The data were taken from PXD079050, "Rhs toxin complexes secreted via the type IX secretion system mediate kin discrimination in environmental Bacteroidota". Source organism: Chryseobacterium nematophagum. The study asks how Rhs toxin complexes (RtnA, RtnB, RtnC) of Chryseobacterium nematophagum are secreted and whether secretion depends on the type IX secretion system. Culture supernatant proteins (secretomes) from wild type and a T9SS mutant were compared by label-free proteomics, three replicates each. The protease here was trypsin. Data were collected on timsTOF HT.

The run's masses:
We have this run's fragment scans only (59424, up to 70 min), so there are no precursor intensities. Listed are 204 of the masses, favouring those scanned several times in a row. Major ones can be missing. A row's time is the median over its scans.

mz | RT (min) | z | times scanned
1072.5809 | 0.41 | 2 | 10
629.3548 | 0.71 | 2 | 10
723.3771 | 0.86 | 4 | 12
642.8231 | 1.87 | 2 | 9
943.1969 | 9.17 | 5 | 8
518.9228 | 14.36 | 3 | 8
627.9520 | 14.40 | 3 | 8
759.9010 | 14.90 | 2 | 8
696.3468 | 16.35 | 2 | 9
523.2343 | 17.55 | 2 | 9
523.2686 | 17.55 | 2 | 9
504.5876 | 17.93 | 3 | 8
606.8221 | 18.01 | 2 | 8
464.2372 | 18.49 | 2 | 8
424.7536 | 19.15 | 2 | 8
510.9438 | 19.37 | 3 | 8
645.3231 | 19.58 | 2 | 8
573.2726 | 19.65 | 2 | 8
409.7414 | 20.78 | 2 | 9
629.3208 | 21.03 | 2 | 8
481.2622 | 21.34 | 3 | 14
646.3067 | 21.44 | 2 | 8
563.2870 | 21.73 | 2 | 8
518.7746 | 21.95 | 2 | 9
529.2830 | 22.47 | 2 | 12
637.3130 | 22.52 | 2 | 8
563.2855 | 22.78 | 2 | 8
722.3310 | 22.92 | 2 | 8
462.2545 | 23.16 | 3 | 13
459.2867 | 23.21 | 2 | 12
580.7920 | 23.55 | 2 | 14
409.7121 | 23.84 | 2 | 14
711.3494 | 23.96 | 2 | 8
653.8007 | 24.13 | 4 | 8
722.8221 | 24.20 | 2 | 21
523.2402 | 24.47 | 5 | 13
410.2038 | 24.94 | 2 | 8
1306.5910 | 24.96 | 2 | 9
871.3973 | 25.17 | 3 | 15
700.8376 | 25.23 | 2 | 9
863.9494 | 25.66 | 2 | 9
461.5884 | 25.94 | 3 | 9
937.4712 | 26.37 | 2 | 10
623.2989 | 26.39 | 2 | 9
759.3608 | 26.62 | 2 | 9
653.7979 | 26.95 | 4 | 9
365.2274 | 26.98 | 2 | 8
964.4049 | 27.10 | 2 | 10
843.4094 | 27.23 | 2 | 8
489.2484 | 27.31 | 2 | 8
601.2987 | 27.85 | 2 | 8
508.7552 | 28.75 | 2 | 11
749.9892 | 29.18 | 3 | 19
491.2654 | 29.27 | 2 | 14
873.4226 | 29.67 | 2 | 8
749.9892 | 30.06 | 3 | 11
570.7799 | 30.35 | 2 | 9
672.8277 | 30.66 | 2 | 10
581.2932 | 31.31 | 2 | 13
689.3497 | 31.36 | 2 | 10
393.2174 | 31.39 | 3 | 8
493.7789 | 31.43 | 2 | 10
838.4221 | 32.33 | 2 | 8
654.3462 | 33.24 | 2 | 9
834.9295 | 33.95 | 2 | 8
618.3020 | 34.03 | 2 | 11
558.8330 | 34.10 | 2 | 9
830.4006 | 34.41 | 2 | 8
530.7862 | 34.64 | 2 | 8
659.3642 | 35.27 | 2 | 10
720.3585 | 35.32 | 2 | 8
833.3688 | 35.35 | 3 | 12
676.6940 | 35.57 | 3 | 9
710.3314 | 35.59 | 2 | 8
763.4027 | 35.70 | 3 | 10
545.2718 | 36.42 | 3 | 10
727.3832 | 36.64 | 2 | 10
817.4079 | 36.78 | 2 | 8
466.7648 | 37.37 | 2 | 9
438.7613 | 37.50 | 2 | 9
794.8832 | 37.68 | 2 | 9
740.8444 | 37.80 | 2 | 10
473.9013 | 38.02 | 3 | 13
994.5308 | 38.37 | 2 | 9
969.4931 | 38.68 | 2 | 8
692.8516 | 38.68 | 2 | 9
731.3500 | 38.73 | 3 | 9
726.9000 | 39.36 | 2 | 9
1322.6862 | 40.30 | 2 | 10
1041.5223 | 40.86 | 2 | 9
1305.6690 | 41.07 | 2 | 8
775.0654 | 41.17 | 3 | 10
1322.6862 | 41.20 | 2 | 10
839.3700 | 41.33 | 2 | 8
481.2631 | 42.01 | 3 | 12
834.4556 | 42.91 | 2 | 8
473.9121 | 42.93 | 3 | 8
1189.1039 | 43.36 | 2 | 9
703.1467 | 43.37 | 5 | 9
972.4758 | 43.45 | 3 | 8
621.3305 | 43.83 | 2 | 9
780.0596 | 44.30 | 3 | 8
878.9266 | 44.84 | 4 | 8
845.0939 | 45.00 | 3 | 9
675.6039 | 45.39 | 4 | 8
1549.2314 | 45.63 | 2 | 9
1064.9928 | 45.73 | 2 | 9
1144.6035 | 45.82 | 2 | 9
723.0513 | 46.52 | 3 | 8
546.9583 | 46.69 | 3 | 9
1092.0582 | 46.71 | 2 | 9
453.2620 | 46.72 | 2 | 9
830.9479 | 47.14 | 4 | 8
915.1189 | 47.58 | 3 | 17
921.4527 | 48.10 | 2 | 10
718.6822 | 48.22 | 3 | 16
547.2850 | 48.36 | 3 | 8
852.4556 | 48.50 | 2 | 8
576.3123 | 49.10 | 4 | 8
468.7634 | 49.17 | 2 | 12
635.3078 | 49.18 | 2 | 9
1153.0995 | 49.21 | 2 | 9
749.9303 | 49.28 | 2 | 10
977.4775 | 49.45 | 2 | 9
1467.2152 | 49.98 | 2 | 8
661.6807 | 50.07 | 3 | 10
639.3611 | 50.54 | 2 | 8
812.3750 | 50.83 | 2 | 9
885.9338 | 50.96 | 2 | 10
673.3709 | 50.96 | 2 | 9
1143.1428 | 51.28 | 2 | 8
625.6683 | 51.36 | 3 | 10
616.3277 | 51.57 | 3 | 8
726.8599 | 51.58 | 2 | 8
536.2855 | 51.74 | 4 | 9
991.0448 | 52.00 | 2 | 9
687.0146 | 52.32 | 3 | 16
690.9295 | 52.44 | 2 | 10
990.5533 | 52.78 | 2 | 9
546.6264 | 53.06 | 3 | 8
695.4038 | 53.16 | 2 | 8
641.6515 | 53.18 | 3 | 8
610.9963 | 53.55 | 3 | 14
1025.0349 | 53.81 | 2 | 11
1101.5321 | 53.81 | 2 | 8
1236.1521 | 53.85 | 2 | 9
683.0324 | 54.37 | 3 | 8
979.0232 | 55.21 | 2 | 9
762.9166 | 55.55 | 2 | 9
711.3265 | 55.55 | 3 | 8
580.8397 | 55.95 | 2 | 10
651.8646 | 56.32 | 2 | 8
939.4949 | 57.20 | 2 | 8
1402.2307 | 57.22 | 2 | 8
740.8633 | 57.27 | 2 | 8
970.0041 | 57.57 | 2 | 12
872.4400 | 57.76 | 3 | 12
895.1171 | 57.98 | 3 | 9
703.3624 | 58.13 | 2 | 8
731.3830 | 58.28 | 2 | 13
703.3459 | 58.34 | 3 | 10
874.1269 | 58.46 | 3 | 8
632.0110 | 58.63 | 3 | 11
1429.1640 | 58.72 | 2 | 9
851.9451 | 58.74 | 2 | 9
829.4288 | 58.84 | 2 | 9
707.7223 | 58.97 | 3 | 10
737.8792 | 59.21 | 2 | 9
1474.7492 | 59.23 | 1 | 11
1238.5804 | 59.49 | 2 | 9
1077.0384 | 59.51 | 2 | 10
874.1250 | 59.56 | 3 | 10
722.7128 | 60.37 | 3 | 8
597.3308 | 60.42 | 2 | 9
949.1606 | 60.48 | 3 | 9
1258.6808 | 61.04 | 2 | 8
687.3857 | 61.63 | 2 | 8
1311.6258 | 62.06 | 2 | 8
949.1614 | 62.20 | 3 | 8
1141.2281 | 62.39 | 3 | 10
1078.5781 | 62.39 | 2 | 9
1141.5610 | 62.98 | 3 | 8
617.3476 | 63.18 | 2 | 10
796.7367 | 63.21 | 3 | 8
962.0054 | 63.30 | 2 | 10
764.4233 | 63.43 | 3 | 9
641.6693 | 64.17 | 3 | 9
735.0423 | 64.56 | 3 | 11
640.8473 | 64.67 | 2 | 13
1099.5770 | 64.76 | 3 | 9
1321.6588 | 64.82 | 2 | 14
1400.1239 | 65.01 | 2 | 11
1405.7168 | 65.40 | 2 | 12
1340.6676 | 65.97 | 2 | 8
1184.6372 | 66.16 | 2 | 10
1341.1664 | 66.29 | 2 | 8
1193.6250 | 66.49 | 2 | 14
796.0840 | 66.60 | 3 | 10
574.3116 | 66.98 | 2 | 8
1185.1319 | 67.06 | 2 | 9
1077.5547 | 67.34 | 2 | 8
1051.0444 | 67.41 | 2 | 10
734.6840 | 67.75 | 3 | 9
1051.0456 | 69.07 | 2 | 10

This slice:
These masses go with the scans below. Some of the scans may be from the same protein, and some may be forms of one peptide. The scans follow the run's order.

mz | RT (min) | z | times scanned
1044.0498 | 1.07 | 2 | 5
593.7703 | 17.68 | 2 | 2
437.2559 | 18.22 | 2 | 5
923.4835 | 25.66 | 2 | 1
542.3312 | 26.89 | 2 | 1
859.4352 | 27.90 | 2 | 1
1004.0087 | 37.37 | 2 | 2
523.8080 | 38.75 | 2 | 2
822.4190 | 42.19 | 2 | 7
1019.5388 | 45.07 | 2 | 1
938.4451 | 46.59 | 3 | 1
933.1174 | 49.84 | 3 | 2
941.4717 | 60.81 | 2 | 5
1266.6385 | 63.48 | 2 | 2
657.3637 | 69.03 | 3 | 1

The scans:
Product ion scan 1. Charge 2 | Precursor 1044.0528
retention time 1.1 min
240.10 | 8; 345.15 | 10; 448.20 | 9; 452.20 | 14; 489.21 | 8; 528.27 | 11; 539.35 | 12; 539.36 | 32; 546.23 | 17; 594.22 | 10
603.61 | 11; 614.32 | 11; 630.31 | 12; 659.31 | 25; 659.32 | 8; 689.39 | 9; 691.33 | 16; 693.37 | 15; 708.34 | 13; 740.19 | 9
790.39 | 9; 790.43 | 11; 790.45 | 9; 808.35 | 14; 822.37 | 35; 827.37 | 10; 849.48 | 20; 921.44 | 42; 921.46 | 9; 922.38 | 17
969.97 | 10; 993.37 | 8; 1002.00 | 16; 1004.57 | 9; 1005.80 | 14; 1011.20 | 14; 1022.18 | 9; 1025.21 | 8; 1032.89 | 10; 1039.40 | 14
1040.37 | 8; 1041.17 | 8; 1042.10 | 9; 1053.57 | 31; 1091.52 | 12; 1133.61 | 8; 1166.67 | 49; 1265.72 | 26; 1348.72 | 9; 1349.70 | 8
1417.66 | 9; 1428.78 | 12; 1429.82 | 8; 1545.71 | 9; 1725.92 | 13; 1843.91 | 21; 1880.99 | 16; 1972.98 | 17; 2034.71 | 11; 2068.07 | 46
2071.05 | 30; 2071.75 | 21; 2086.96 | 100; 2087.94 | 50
Hits: {"LMDEGIYVIGFFYPVVPK": "99%"}
Source protein: 2-amino-3-ketobutyrate coenzyme A ligase (kbl, A0A3M7L751)
Matched peaks: 489.21 [b4], 539.36 [y5], 546.23 [b5], 659.31 [b6], 822.37 [b7], 849.48 [y7], 921.44 [b8], 1053.57 [y9], 1091.52 [b10], 1166.67 [y10], 1265.72 [y11], 1428.78 [y12], 1843.91 [b16]

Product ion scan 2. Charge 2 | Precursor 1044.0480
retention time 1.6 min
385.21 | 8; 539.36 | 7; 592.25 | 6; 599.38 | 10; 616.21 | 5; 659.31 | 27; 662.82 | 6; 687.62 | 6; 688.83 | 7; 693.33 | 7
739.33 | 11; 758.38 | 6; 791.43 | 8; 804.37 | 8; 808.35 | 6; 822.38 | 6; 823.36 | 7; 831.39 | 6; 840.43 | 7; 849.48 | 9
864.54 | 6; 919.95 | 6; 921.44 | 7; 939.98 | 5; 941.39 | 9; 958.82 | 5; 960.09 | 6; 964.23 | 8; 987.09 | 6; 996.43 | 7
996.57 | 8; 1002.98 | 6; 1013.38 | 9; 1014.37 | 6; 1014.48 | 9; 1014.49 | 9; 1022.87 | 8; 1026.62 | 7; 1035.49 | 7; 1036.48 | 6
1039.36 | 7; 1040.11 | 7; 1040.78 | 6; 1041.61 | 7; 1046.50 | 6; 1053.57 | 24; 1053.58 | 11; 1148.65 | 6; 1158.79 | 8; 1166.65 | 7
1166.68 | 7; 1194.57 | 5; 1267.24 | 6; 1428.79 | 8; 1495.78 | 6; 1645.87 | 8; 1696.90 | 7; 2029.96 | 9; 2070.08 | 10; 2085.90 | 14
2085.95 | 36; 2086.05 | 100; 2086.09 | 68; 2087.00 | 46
The same precursor as scan 1. Shared peaks include that scan's b6, b7, b8, y5, y7, y9, y10 and y12.
Hits: {"LMDEGIYVIGFFYPVVPK": "90%"}
Source protein: 2-amino-3-ketobutyrate coenzyme A ligase (kbl, A0A3M7L751)
Matched peaks: 539.36 [y5], 659.31 [b6], 791.43 [y14-NH3++], 804.37 [b7-H2O], 822.38 [b7], 849.48 [y7], 921.44 [b8], 996.57 [y8], 1053.58 [y9], 1166.65 [y10], 1428.79 [y12]

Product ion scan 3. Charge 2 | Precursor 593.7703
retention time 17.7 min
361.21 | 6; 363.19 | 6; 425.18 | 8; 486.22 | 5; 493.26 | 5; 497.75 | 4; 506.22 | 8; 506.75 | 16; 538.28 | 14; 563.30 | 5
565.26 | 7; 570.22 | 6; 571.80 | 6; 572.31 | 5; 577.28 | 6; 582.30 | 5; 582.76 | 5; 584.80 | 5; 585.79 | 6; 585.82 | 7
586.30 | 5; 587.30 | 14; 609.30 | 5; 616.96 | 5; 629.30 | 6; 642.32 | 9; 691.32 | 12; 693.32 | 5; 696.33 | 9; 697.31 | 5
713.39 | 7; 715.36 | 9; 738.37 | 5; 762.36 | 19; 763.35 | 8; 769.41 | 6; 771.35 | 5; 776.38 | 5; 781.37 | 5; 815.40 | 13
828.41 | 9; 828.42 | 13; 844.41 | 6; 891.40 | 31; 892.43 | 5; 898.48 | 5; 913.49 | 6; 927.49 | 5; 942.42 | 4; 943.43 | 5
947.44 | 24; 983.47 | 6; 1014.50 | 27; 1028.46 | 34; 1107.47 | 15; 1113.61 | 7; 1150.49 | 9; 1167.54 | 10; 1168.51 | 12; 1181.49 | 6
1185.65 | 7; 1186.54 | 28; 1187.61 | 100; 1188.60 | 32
Hits: {"GTHEANDVMGR": "99%"}
Source protein: 2-amino-3-ketobutyrate coenzyme A ligase (kbl, A0A3M7L751)
Matched peaks: 363.19 [y3], 425.18 [b4], 506.22 [y9-NH3++], 565.26 [y10++], 577.28 [y5], 691.32 [y6], 762.36 [y7], 891.40 [y8], 1028.46 [y9]

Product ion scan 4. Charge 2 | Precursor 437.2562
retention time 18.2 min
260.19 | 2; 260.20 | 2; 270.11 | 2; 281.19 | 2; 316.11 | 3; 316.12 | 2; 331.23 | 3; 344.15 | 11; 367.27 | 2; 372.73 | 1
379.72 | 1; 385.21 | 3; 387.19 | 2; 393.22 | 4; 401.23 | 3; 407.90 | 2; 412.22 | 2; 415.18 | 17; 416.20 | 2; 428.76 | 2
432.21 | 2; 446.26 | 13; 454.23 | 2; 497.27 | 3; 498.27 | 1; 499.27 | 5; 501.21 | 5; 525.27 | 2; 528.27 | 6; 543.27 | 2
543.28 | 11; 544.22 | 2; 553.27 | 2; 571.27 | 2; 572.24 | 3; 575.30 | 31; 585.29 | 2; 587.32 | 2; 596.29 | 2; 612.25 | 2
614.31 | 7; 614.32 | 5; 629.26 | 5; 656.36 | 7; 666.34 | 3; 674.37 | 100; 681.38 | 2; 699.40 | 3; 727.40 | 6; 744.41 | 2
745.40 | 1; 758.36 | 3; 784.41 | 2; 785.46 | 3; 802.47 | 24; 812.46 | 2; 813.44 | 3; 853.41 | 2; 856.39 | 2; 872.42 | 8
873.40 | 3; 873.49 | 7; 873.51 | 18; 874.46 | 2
Hits: {"AKVEDAIK": "90%"}
Source protein: Dipeptidyl-peptidase (D1632_02590, A0A3M7LFP6)
Matched peaks: 260.20 [y2], 281.19 [b3-H2O], 316.12 [EDA internal], 331.23 [y3], 344.15 [VED internal], 393.22 [y7-NH3++], 415.18 [VEDA internal], 446.26 [y4], 525.27 [b5-H2O], 543.28 [b5], 575.30 [y5], 596.29 [b6-H2O], 614.31 [b6], 656.36 [y6-H2O], 674.37 [y6], 699.40 [a7], 727.40 [b7], 802.47 [y7], 873.51 [parent]

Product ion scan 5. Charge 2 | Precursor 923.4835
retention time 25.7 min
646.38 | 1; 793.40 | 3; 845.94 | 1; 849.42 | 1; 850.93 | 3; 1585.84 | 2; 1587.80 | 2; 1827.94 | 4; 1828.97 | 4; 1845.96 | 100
Hits: {"FIC[Carbamidomethyl]GTQDIHKELEKK": "60%"}
Source protein: 2-amino-3-ketobutyrate coenzyme A ligase (kbl, A0A3M7L751), if the peptide is right
Matched peaks: 646.38 [y5], 793.40 [y13++], 1845.96 [parent]

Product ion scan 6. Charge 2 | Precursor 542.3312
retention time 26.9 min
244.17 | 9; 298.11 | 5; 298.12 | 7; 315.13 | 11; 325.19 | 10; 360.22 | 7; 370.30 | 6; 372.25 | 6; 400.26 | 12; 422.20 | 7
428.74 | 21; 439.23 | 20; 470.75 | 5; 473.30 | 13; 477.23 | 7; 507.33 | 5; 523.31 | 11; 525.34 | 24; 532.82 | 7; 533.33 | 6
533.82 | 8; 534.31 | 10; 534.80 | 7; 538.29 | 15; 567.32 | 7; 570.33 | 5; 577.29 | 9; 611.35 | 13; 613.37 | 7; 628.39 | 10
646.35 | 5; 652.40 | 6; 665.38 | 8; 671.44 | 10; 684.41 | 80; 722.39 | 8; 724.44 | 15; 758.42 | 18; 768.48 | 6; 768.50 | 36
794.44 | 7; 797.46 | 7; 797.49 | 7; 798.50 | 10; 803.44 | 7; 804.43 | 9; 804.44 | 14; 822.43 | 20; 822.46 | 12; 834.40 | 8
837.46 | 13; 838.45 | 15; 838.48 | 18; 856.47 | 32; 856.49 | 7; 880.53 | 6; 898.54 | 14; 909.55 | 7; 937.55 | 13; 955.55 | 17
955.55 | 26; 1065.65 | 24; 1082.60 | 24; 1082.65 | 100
Hits: {"KGTLPNLNVK": "99%"}
Source protein: DinB family protein (D1632_07630, A0A3M7LAA4)
Matched peaks: 360.22 [y3], 400.26 [b4], 439.23 [PNLN internal], 533.33 [parent-H2O++], 533.82 [parent-NH3++], 534.31 [parent-NH3++ iso1], 570.33 [y5-NH3], 611.35 [b6], 684.41 [y6], 724.44 [b7], 797.49 [y7], 838.48 [b8], 880.53 [y8-H2O], 898.54 [y8], 937.55 [b9], 955.55 [y9]

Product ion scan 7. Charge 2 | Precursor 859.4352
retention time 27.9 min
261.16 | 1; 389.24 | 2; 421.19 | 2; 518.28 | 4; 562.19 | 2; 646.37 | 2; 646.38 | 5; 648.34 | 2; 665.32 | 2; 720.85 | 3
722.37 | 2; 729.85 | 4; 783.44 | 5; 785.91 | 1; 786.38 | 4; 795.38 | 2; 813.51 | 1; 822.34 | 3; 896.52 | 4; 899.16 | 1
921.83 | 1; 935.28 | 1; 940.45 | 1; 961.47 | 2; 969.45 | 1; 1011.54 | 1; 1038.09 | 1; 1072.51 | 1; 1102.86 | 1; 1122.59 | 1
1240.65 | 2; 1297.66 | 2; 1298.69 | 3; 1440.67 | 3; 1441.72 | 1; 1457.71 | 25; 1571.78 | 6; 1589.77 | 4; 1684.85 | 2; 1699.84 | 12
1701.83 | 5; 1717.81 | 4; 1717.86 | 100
Hits: {"FIC[Carbamidomethyl]GTQDIHKELEK": "99%"}
Source protein: 2-amino-3-ketobutyrate coenzyme A ligase (kbl, A0A3M7L751)
Matched peaks: 261.16 [b2], 389.24 [y3], 421.19 [b3], 518.28 [y4], 646.38 [y5], 665.32 [b11++], 720.85 [y12-NH3++], 783.44 [y6], 785.91 [y13++], 786.38 [b13++], 822.34 [b7], 896.52 [y7], 1011.54 [y8], 1122.59 [y9-NH3], 1240.65 [y10], 1297.66 [y11], 1440.67 [y12-NH3], 1457.71 [y12], 1571.78 [b13], 1717.86 [parent]

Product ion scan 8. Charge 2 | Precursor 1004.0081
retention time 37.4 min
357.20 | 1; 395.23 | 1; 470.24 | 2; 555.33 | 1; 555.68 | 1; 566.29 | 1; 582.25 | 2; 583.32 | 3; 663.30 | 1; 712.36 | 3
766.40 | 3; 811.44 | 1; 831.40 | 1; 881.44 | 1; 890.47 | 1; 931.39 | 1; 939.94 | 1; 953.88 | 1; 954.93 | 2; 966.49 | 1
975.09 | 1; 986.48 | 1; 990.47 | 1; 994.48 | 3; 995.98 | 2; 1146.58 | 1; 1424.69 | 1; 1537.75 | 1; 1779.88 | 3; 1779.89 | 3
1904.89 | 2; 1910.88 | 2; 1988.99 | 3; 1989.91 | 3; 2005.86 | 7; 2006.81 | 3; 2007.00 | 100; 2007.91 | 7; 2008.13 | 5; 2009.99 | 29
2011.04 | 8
Hits: {"INQNIEVDLSDGGKEFTK": "90%"}
Source protein: TetR/AcrR family transcriptional regulator (D1631_09950, A0A3M7TF65)
Matched peaks: 395.23 [y3], 470.24 [b4], 555.33 [a5], 566.29 [b5-NH3], 583.32 [b5], 712.36 [b6], 766.40 [y7], 811.44 [b7], 881.44 [y8], 1424.69 [y13], 1537.75 [y14], 1779.88 [y16], 2007.00 [parent]

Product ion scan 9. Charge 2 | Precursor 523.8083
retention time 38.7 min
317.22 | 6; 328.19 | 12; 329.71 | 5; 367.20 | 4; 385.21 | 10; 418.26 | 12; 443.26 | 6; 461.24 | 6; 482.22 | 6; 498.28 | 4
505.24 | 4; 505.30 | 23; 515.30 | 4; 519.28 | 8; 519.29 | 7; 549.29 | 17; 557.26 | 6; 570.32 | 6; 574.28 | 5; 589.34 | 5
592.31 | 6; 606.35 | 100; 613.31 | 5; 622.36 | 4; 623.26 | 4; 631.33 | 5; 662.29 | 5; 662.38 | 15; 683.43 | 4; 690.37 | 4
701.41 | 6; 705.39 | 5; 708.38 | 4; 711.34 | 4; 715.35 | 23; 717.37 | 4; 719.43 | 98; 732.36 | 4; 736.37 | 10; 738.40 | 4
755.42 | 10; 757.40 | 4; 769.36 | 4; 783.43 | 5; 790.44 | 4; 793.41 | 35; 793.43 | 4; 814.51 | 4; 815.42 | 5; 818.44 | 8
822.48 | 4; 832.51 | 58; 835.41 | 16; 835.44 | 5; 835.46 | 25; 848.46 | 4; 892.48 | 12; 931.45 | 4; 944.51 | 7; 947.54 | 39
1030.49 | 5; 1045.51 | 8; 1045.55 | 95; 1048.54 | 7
Hits: {"VDIITSTLGK": "99%"}
Source protein: 2-amino-3-ketobutyrate coenzyme A ligase (kbl, A0A3M7L751)
Matched peaks: 317.22 [y3], 328.19 [b3], 418.26 [y4], 505.30 [y5], 515.30 [parent-NH3++], 606.35 [y6], 701.41 [y7-H2O], 719.43 [y7], 814.51 [y8-H2O], 832.51 [y8], 947.54 [y9]

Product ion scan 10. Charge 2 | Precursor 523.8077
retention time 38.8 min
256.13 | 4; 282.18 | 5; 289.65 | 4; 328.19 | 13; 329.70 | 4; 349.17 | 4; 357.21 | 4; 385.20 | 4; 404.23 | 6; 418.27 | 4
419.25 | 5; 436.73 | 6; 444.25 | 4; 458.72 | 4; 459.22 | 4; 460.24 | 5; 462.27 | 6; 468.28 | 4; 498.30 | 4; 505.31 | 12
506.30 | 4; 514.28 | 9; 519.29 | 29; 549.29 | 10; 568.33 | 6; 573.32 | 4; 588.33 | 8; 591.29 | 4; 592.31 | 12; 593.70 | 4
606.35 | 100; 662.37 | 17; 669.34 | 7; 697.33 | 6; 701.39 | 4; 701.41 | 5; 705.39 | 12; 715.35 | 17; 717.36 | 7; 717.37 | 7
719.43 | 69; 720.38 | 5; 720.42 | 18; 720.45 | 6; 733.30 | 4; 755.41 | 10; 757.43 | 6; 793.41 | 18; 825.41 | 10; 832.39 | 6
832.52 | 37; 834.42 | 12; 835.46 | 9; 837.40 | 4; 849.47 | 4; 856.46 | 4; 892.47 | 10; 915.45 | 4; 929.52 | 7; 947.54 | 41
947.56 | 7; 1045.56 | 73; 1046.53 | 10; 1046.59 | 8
Same precursor as scan 9 and at about the same time. The peaks in common include scan 9's b3, y4, y6, y7, y8 and y9.
Hits: {"VDIITSTLGK": "99%"}
Source protein: 2-amino-3-ketobutyrate coenzyme A ligase (kbl, A0A3M7L751)
Matched peaks: 328.19 [b3], 418.27 [y4], 588.33 [y6-H2O], 606.35 [y6], 719.43 [y7], 832.52 [y8], 929.52 [y9-H2O], 947.54 [y9]

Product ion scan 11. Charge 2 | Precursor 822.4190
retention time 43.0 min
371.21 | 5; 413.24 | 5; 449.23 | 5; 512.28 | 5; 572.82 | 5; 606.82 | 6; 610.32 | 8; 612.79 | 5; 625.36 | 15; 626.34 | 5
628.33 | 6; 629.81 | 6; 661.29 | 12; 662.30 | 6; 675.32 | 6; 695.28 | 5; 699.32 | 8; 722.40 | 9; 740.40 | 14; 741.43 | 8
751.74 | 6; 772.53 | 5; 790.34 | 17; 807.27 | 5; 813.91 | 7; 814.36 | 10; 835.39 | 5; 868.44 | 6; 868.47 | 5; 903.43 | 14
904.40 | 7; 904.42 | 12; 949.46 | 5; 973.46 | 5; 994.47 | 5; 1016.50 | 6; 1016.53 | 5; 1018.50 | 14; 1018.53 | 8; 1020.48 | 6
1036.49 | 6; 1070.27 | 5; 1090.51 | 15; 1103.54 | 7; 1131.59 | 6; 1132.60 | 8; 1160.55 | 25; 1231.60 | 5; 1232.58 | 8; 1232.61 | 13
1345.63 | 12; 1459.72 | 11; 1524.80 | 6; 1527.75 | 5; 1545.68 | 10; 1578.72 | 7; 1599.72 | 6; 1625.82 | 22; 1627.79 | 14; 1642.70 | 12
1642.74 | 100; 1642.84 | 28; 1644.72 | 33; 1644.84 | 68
Hits: unknown
Several fragments fit a peptide of similar m/z: LAINAGSILEDENQR, 2+, precursor 821.92. Ions: 661.29 [y5], 790.34 [y6], 1016.50 [y8], 1160.55 [y10], 1231.60 [y11], 1345.63 [y12]

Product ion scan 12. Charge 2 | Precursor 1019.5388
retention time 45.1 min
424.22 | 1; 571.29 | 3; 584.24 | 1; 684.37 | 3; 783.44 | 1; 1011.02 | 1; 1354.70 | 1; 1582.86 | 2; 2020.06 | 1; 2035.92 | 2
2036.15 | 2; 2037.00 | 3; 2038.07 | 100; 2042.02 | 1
Hits: {"ATDNAQALKNDLVIFYNK": "60%"}
Source protein: ATP synthase gamma chain (atpG, A0A3M7LA47), if the peptide is right
Matched peaks: 424.22 [y3], 571.29 [y4], 584.24 [b6-NH3], 684.37 [y5], 783.44 [y6], 1011.02 [parent-NH3++], 1354.70 [b13], 2038.07 [parent]

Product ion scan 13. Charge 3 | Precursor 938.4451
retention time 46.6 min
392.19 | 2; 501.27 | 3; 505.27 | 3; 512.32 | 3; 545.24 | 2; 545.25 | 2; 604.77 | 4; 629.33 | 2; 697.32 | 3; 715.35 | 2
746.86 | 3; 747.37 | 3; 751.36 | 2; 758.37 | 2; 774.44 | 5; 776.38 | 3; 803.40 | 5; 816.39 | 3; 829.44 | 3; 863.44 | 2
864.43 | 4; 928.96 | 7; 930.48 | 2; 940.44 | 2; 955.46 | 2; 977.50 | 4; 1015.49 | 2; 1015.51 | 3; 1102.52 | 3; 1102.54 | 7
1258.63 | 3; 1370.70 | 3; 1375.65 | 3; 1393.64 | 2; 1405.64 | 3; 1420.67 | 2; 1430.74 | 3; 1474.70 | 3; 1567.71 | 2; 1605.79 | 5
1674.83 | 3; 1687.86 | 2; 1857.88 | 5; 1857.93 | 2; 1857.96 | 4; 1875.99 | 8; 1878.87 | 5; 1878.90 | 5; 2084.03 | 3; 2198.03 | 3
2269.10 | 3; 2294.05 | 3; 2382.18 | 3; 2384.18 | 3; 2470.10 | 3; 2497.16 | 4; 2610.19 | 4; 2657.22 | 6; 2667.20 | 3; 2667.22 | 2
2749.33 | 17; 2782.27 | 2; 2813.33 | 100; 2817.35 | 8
Hits: {"GVC[Carbamidomethyl]DLADKYDALVM[Oxidation]VDDSHATGFIGK": "90%"}
Source protein: 2-amino-3-ketobutyrate coenzyme A ligase (kbl, A0A3M7L751)
Matched peaks: 545.24 [b5], 604.77 [b11++], 697.32 [y13++], 746.86 [y14++], 747.37 [y14++ iso1], 803.40 [y15++], 1015.49 [y10-NH3], 1393.64 [y13], 1420.67 [b13], 1474.70 [y14-H2O], 1567.71 [b14], 1605.79 [y15], 2198.03 [y20], 2269.10 [y21], 2382.18 [y22], 2497.16 [y23], 2610.19 [b24], 2657.22 [y24], 2667.22 [b25], 2813.33 [parent]

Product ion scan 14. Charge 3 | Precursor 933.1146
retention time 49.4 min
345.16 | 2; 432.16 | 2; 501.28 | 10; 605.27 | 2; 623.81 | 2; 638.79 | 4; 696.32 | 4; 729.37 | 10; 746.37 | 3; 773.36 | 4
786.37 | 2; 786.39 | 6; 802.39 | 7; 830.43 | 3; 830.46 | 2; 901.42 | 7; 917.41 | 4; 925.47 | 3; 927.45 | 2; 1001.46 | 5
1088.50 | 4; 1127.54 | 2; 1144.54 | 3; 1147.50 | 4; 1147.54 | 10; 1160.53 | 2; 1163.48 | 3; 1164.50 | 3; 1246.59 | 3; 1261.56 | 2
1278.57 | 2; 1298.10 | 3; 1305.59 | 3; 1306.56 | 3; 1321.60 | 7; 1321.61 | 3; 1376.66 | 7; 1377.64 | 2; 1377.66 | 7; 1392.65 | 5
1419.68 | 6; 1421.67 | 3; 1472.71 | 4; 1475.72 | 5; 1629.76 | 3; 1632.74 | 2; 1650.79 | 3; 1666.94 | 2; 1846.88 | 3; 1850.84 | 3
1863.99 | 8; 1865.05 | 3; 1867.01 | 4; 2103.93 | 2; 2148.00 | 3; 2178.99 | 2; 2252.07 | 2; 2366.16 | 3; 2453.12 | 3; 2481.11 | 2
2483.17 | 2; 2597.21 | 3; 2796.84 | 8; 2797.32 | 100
Hits: {"GVC[Carbamidomethyl]DLADKYDALVMVDDSHATGFIGK": "90%"}
Source protein: 2-amino-3-ketobutyrate coenzyme A ligase (kbl, A0A3M7L751)
Matched peaks: 432.16 [b4], 623.81 [y12++], 786.39 [y15-H2O++], 830.46 [y8], 927.45 [parent-NH3+++], 1088.50 [b20++], 1147.54 [y11], 1246.59 [y12], 1321.61 [b12], 1377.64 [y13], 1650.79 [b15], 2366.16 [y22], 2453.12 [a23], 2481.11 [b23], 2797.32 [parent]

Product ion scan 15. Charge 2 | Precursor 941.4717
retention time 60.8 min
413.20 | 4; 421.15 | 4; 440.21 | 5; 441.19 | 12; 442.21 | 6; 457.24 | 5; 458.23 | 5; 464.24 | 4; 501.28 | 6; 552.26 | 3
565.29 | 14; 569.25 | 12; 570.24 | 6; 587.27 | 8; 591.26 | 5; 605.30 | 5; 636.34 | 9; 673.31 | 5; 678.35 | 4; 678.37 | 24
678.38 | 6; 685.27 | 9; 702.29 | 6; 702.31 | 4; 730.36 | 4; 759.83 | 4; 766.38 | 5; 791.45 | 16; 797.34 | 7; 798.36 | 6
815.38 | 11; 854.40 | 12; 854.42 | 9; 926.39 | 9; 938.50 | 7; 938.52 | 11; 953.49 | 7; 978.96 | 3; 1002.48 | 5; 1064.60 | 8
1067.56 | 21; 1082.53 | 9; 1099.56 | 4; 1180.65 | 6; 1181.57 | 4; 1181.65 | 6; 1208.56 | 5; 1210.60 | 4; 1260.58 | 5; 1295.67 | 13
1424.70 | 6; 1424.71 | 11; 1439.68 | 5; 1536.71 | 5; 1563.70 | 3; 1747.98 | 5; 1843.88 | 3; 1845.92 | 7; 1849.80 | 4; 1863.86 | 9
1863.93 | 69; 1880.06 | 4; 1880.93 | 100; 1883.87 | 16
Hits: {"QSEIEDLEFLLTETSK": "99%"}
Source protein: DinB family protein (D1632_07630, A0A3M7LAA4)
Matched peaks: 440.21 [b4-H2O], 441.19 [b4-NH3], 458.23 [b4], 464.24 [y4], 565.29 [y5], 569.25 [b5-H2O], 570.24 [b5-NH3], 587.27 [b5], 678.37 [y6], 685.27 [b6-NH3], 702.29 [b6], 791.45 [y7], 798.36 [b7-NH3], 815.38 [b7], 938.52 [y8], 1067.56 [y9], 1180.65 [y10], 1181.65 [y10 iso1], 1295.67 [y11], 1424.71 [y12]

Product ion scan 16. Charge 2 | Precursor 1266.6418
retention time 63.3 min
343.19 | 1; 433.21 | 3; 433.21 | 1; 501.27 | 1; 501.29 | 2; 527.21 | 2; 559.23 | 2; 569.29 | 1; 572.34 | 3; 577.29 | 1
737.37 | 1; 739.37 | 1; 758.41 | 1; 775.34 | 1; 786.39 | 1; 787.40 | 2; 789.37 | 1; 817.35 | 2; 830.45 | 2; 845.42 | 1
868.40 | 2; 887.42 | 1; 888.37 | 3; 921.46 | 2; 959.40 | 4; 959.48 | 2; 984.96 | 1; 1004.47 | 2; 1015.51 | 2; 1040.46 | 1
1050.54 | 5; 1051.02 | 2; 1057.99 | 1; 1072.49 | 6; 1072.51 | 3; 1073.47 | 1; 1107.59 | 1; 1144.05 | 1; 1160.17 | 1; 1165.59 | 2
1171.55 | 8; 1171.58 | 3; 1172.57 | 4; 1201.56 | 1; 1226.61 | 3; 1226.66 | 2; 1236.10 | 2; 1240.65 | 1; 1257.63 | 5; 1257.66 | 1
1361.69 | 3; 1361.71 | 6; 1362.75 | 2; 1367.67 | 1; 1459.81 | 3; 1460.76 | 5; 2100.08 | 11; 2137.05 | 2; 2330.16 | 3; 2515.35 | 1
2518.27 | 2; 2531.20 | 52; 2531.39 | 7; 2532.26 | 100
Hits: {"GFDIPDGDAAIVPVMLYDAPLSQK": "90%"}
Source protein: 2-amino-3-ketobutyrate coenzyme A ligase (kbl, A0A3M7L751)
Matched peaks: 433.21 [b4], 527.21 [PDGDAA internal], 572.34 [y5], 758.41 [y7], 817.35 [b8], 888.37 [b9], 921.46 [y8], 959.40 [b10], 1050.54 [y20++], 1072.49 [b11], 1165.59 [y10], 1171.55 [b12], 1257.63 [parent-H2O++], 1361.71 [y12], 1367.67 [b14], 1460.76 [y13], 2100.08 [y20], 2532.26 [parent]

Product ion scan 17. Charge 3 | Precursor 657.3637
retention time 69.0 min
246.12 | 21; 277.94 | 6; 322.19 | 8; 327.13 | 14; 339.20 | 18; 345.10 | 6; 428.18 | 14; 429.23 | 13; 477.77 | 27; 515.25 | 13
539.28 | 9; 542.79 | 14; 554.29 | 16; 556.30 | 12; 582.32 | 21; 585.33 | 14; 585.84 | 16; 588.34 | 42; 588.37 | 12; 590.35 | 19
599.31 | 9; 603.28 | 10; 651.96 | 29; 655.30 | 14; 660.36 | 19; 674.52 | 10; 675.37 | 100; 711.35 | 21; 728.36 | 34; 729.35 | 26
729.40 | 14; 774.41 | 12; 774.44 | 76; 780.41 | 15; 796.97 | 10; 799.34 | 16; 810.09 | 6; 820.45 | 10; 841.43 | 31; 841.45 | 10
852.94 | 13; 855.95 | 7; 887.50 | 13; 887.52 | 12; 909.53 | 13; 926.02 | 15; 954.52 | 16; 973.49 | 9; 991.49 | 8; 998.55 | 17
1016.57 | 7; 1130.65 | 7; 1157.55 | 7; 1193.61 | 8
Hits: {"QAAITNEILEIVSGAEALK": "90%"}
Source protein: ATP synthase gamma chain (atpG, A0A3M7LA47)
Matched peaks: 588.34 [y6], 599.31 [b6], 675.37 [y7], 728.36 [b7], 774.44 [y8], 841.45 [b8], 887.52 [y9], 954.52 [b9], 998.55 [y10-H2O], 1016.57 [y10]

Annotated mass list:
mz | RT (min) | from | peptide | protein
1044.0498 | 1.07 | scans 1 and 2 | LMDEGIYVIGFFYPVVPK | kbl
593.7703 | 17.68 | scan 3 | GTHEANDVMGR | kbl
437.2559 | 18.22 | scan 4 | AKVEDAIK | Dipeptidyl-peptidase (A0A3M7LFP6)
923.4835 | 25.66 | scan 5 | FIC[Carbamidomethyl]GTQDIHKELEKK (uncertain) | kbl, if the peptide is right
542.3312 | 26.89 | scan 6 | KGTLPNLNVK | DinB family protein (A0A3M7LAA4)
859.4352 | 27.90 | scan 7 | FIC[Carbamidomethyl]GTQDIHKELEK | kbl
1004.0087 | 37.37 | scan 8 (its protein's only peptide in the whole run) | INQNIEVDLSDGGKEFTK | TetR/AcrR family transcriptional regulator (A0A3M7TF65) (rests on one peptide)
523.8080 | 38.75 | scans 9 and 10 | VDIITSTLGK | kbl
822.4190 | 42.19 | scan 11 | unlabelled | -
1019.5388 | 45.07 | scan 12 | ATDNAQALKNDLVIFYNK (uncertain) | atpG, if the peptide is right
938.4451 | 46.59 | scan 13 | GVC[Carbamidomethyl]DLADKYDALVM[Oxidation]VDDSHATGFIGK | kbl
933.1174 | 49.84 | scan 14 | GVC[Carbamidomethyl]DLADKYDALVMVDDSHATGFIGK | kbl
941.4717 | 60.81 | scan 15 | QSEIEDLEFLLTETSK | DinB family protein (A0A3M7LAA4)
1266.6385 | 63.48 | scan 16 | GFDIPDGDAAIVPVMLYDAPLSQK | kbl
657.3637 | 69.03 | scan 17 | QAAITNEILEIVSGAEALK | atpG

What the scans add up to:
- Scans 1, 2, 3, 7, 9, 10, 13, 14 and 16: 6 peptides of 2-amino-3-ketobutyrate coenzyme A ligase (kbl, A0A3M7L751). These scans cover residues 81-94, 195-220, 224-244, 317-340 and 345-362 of its 398 residues. Scan 5 may belong here too.
- Scans 6 and 15: 2 peptides of DinB family protein (D1632_07630, A0A3M7LAA4). These scans cover residues 73-98 of its 156 residues.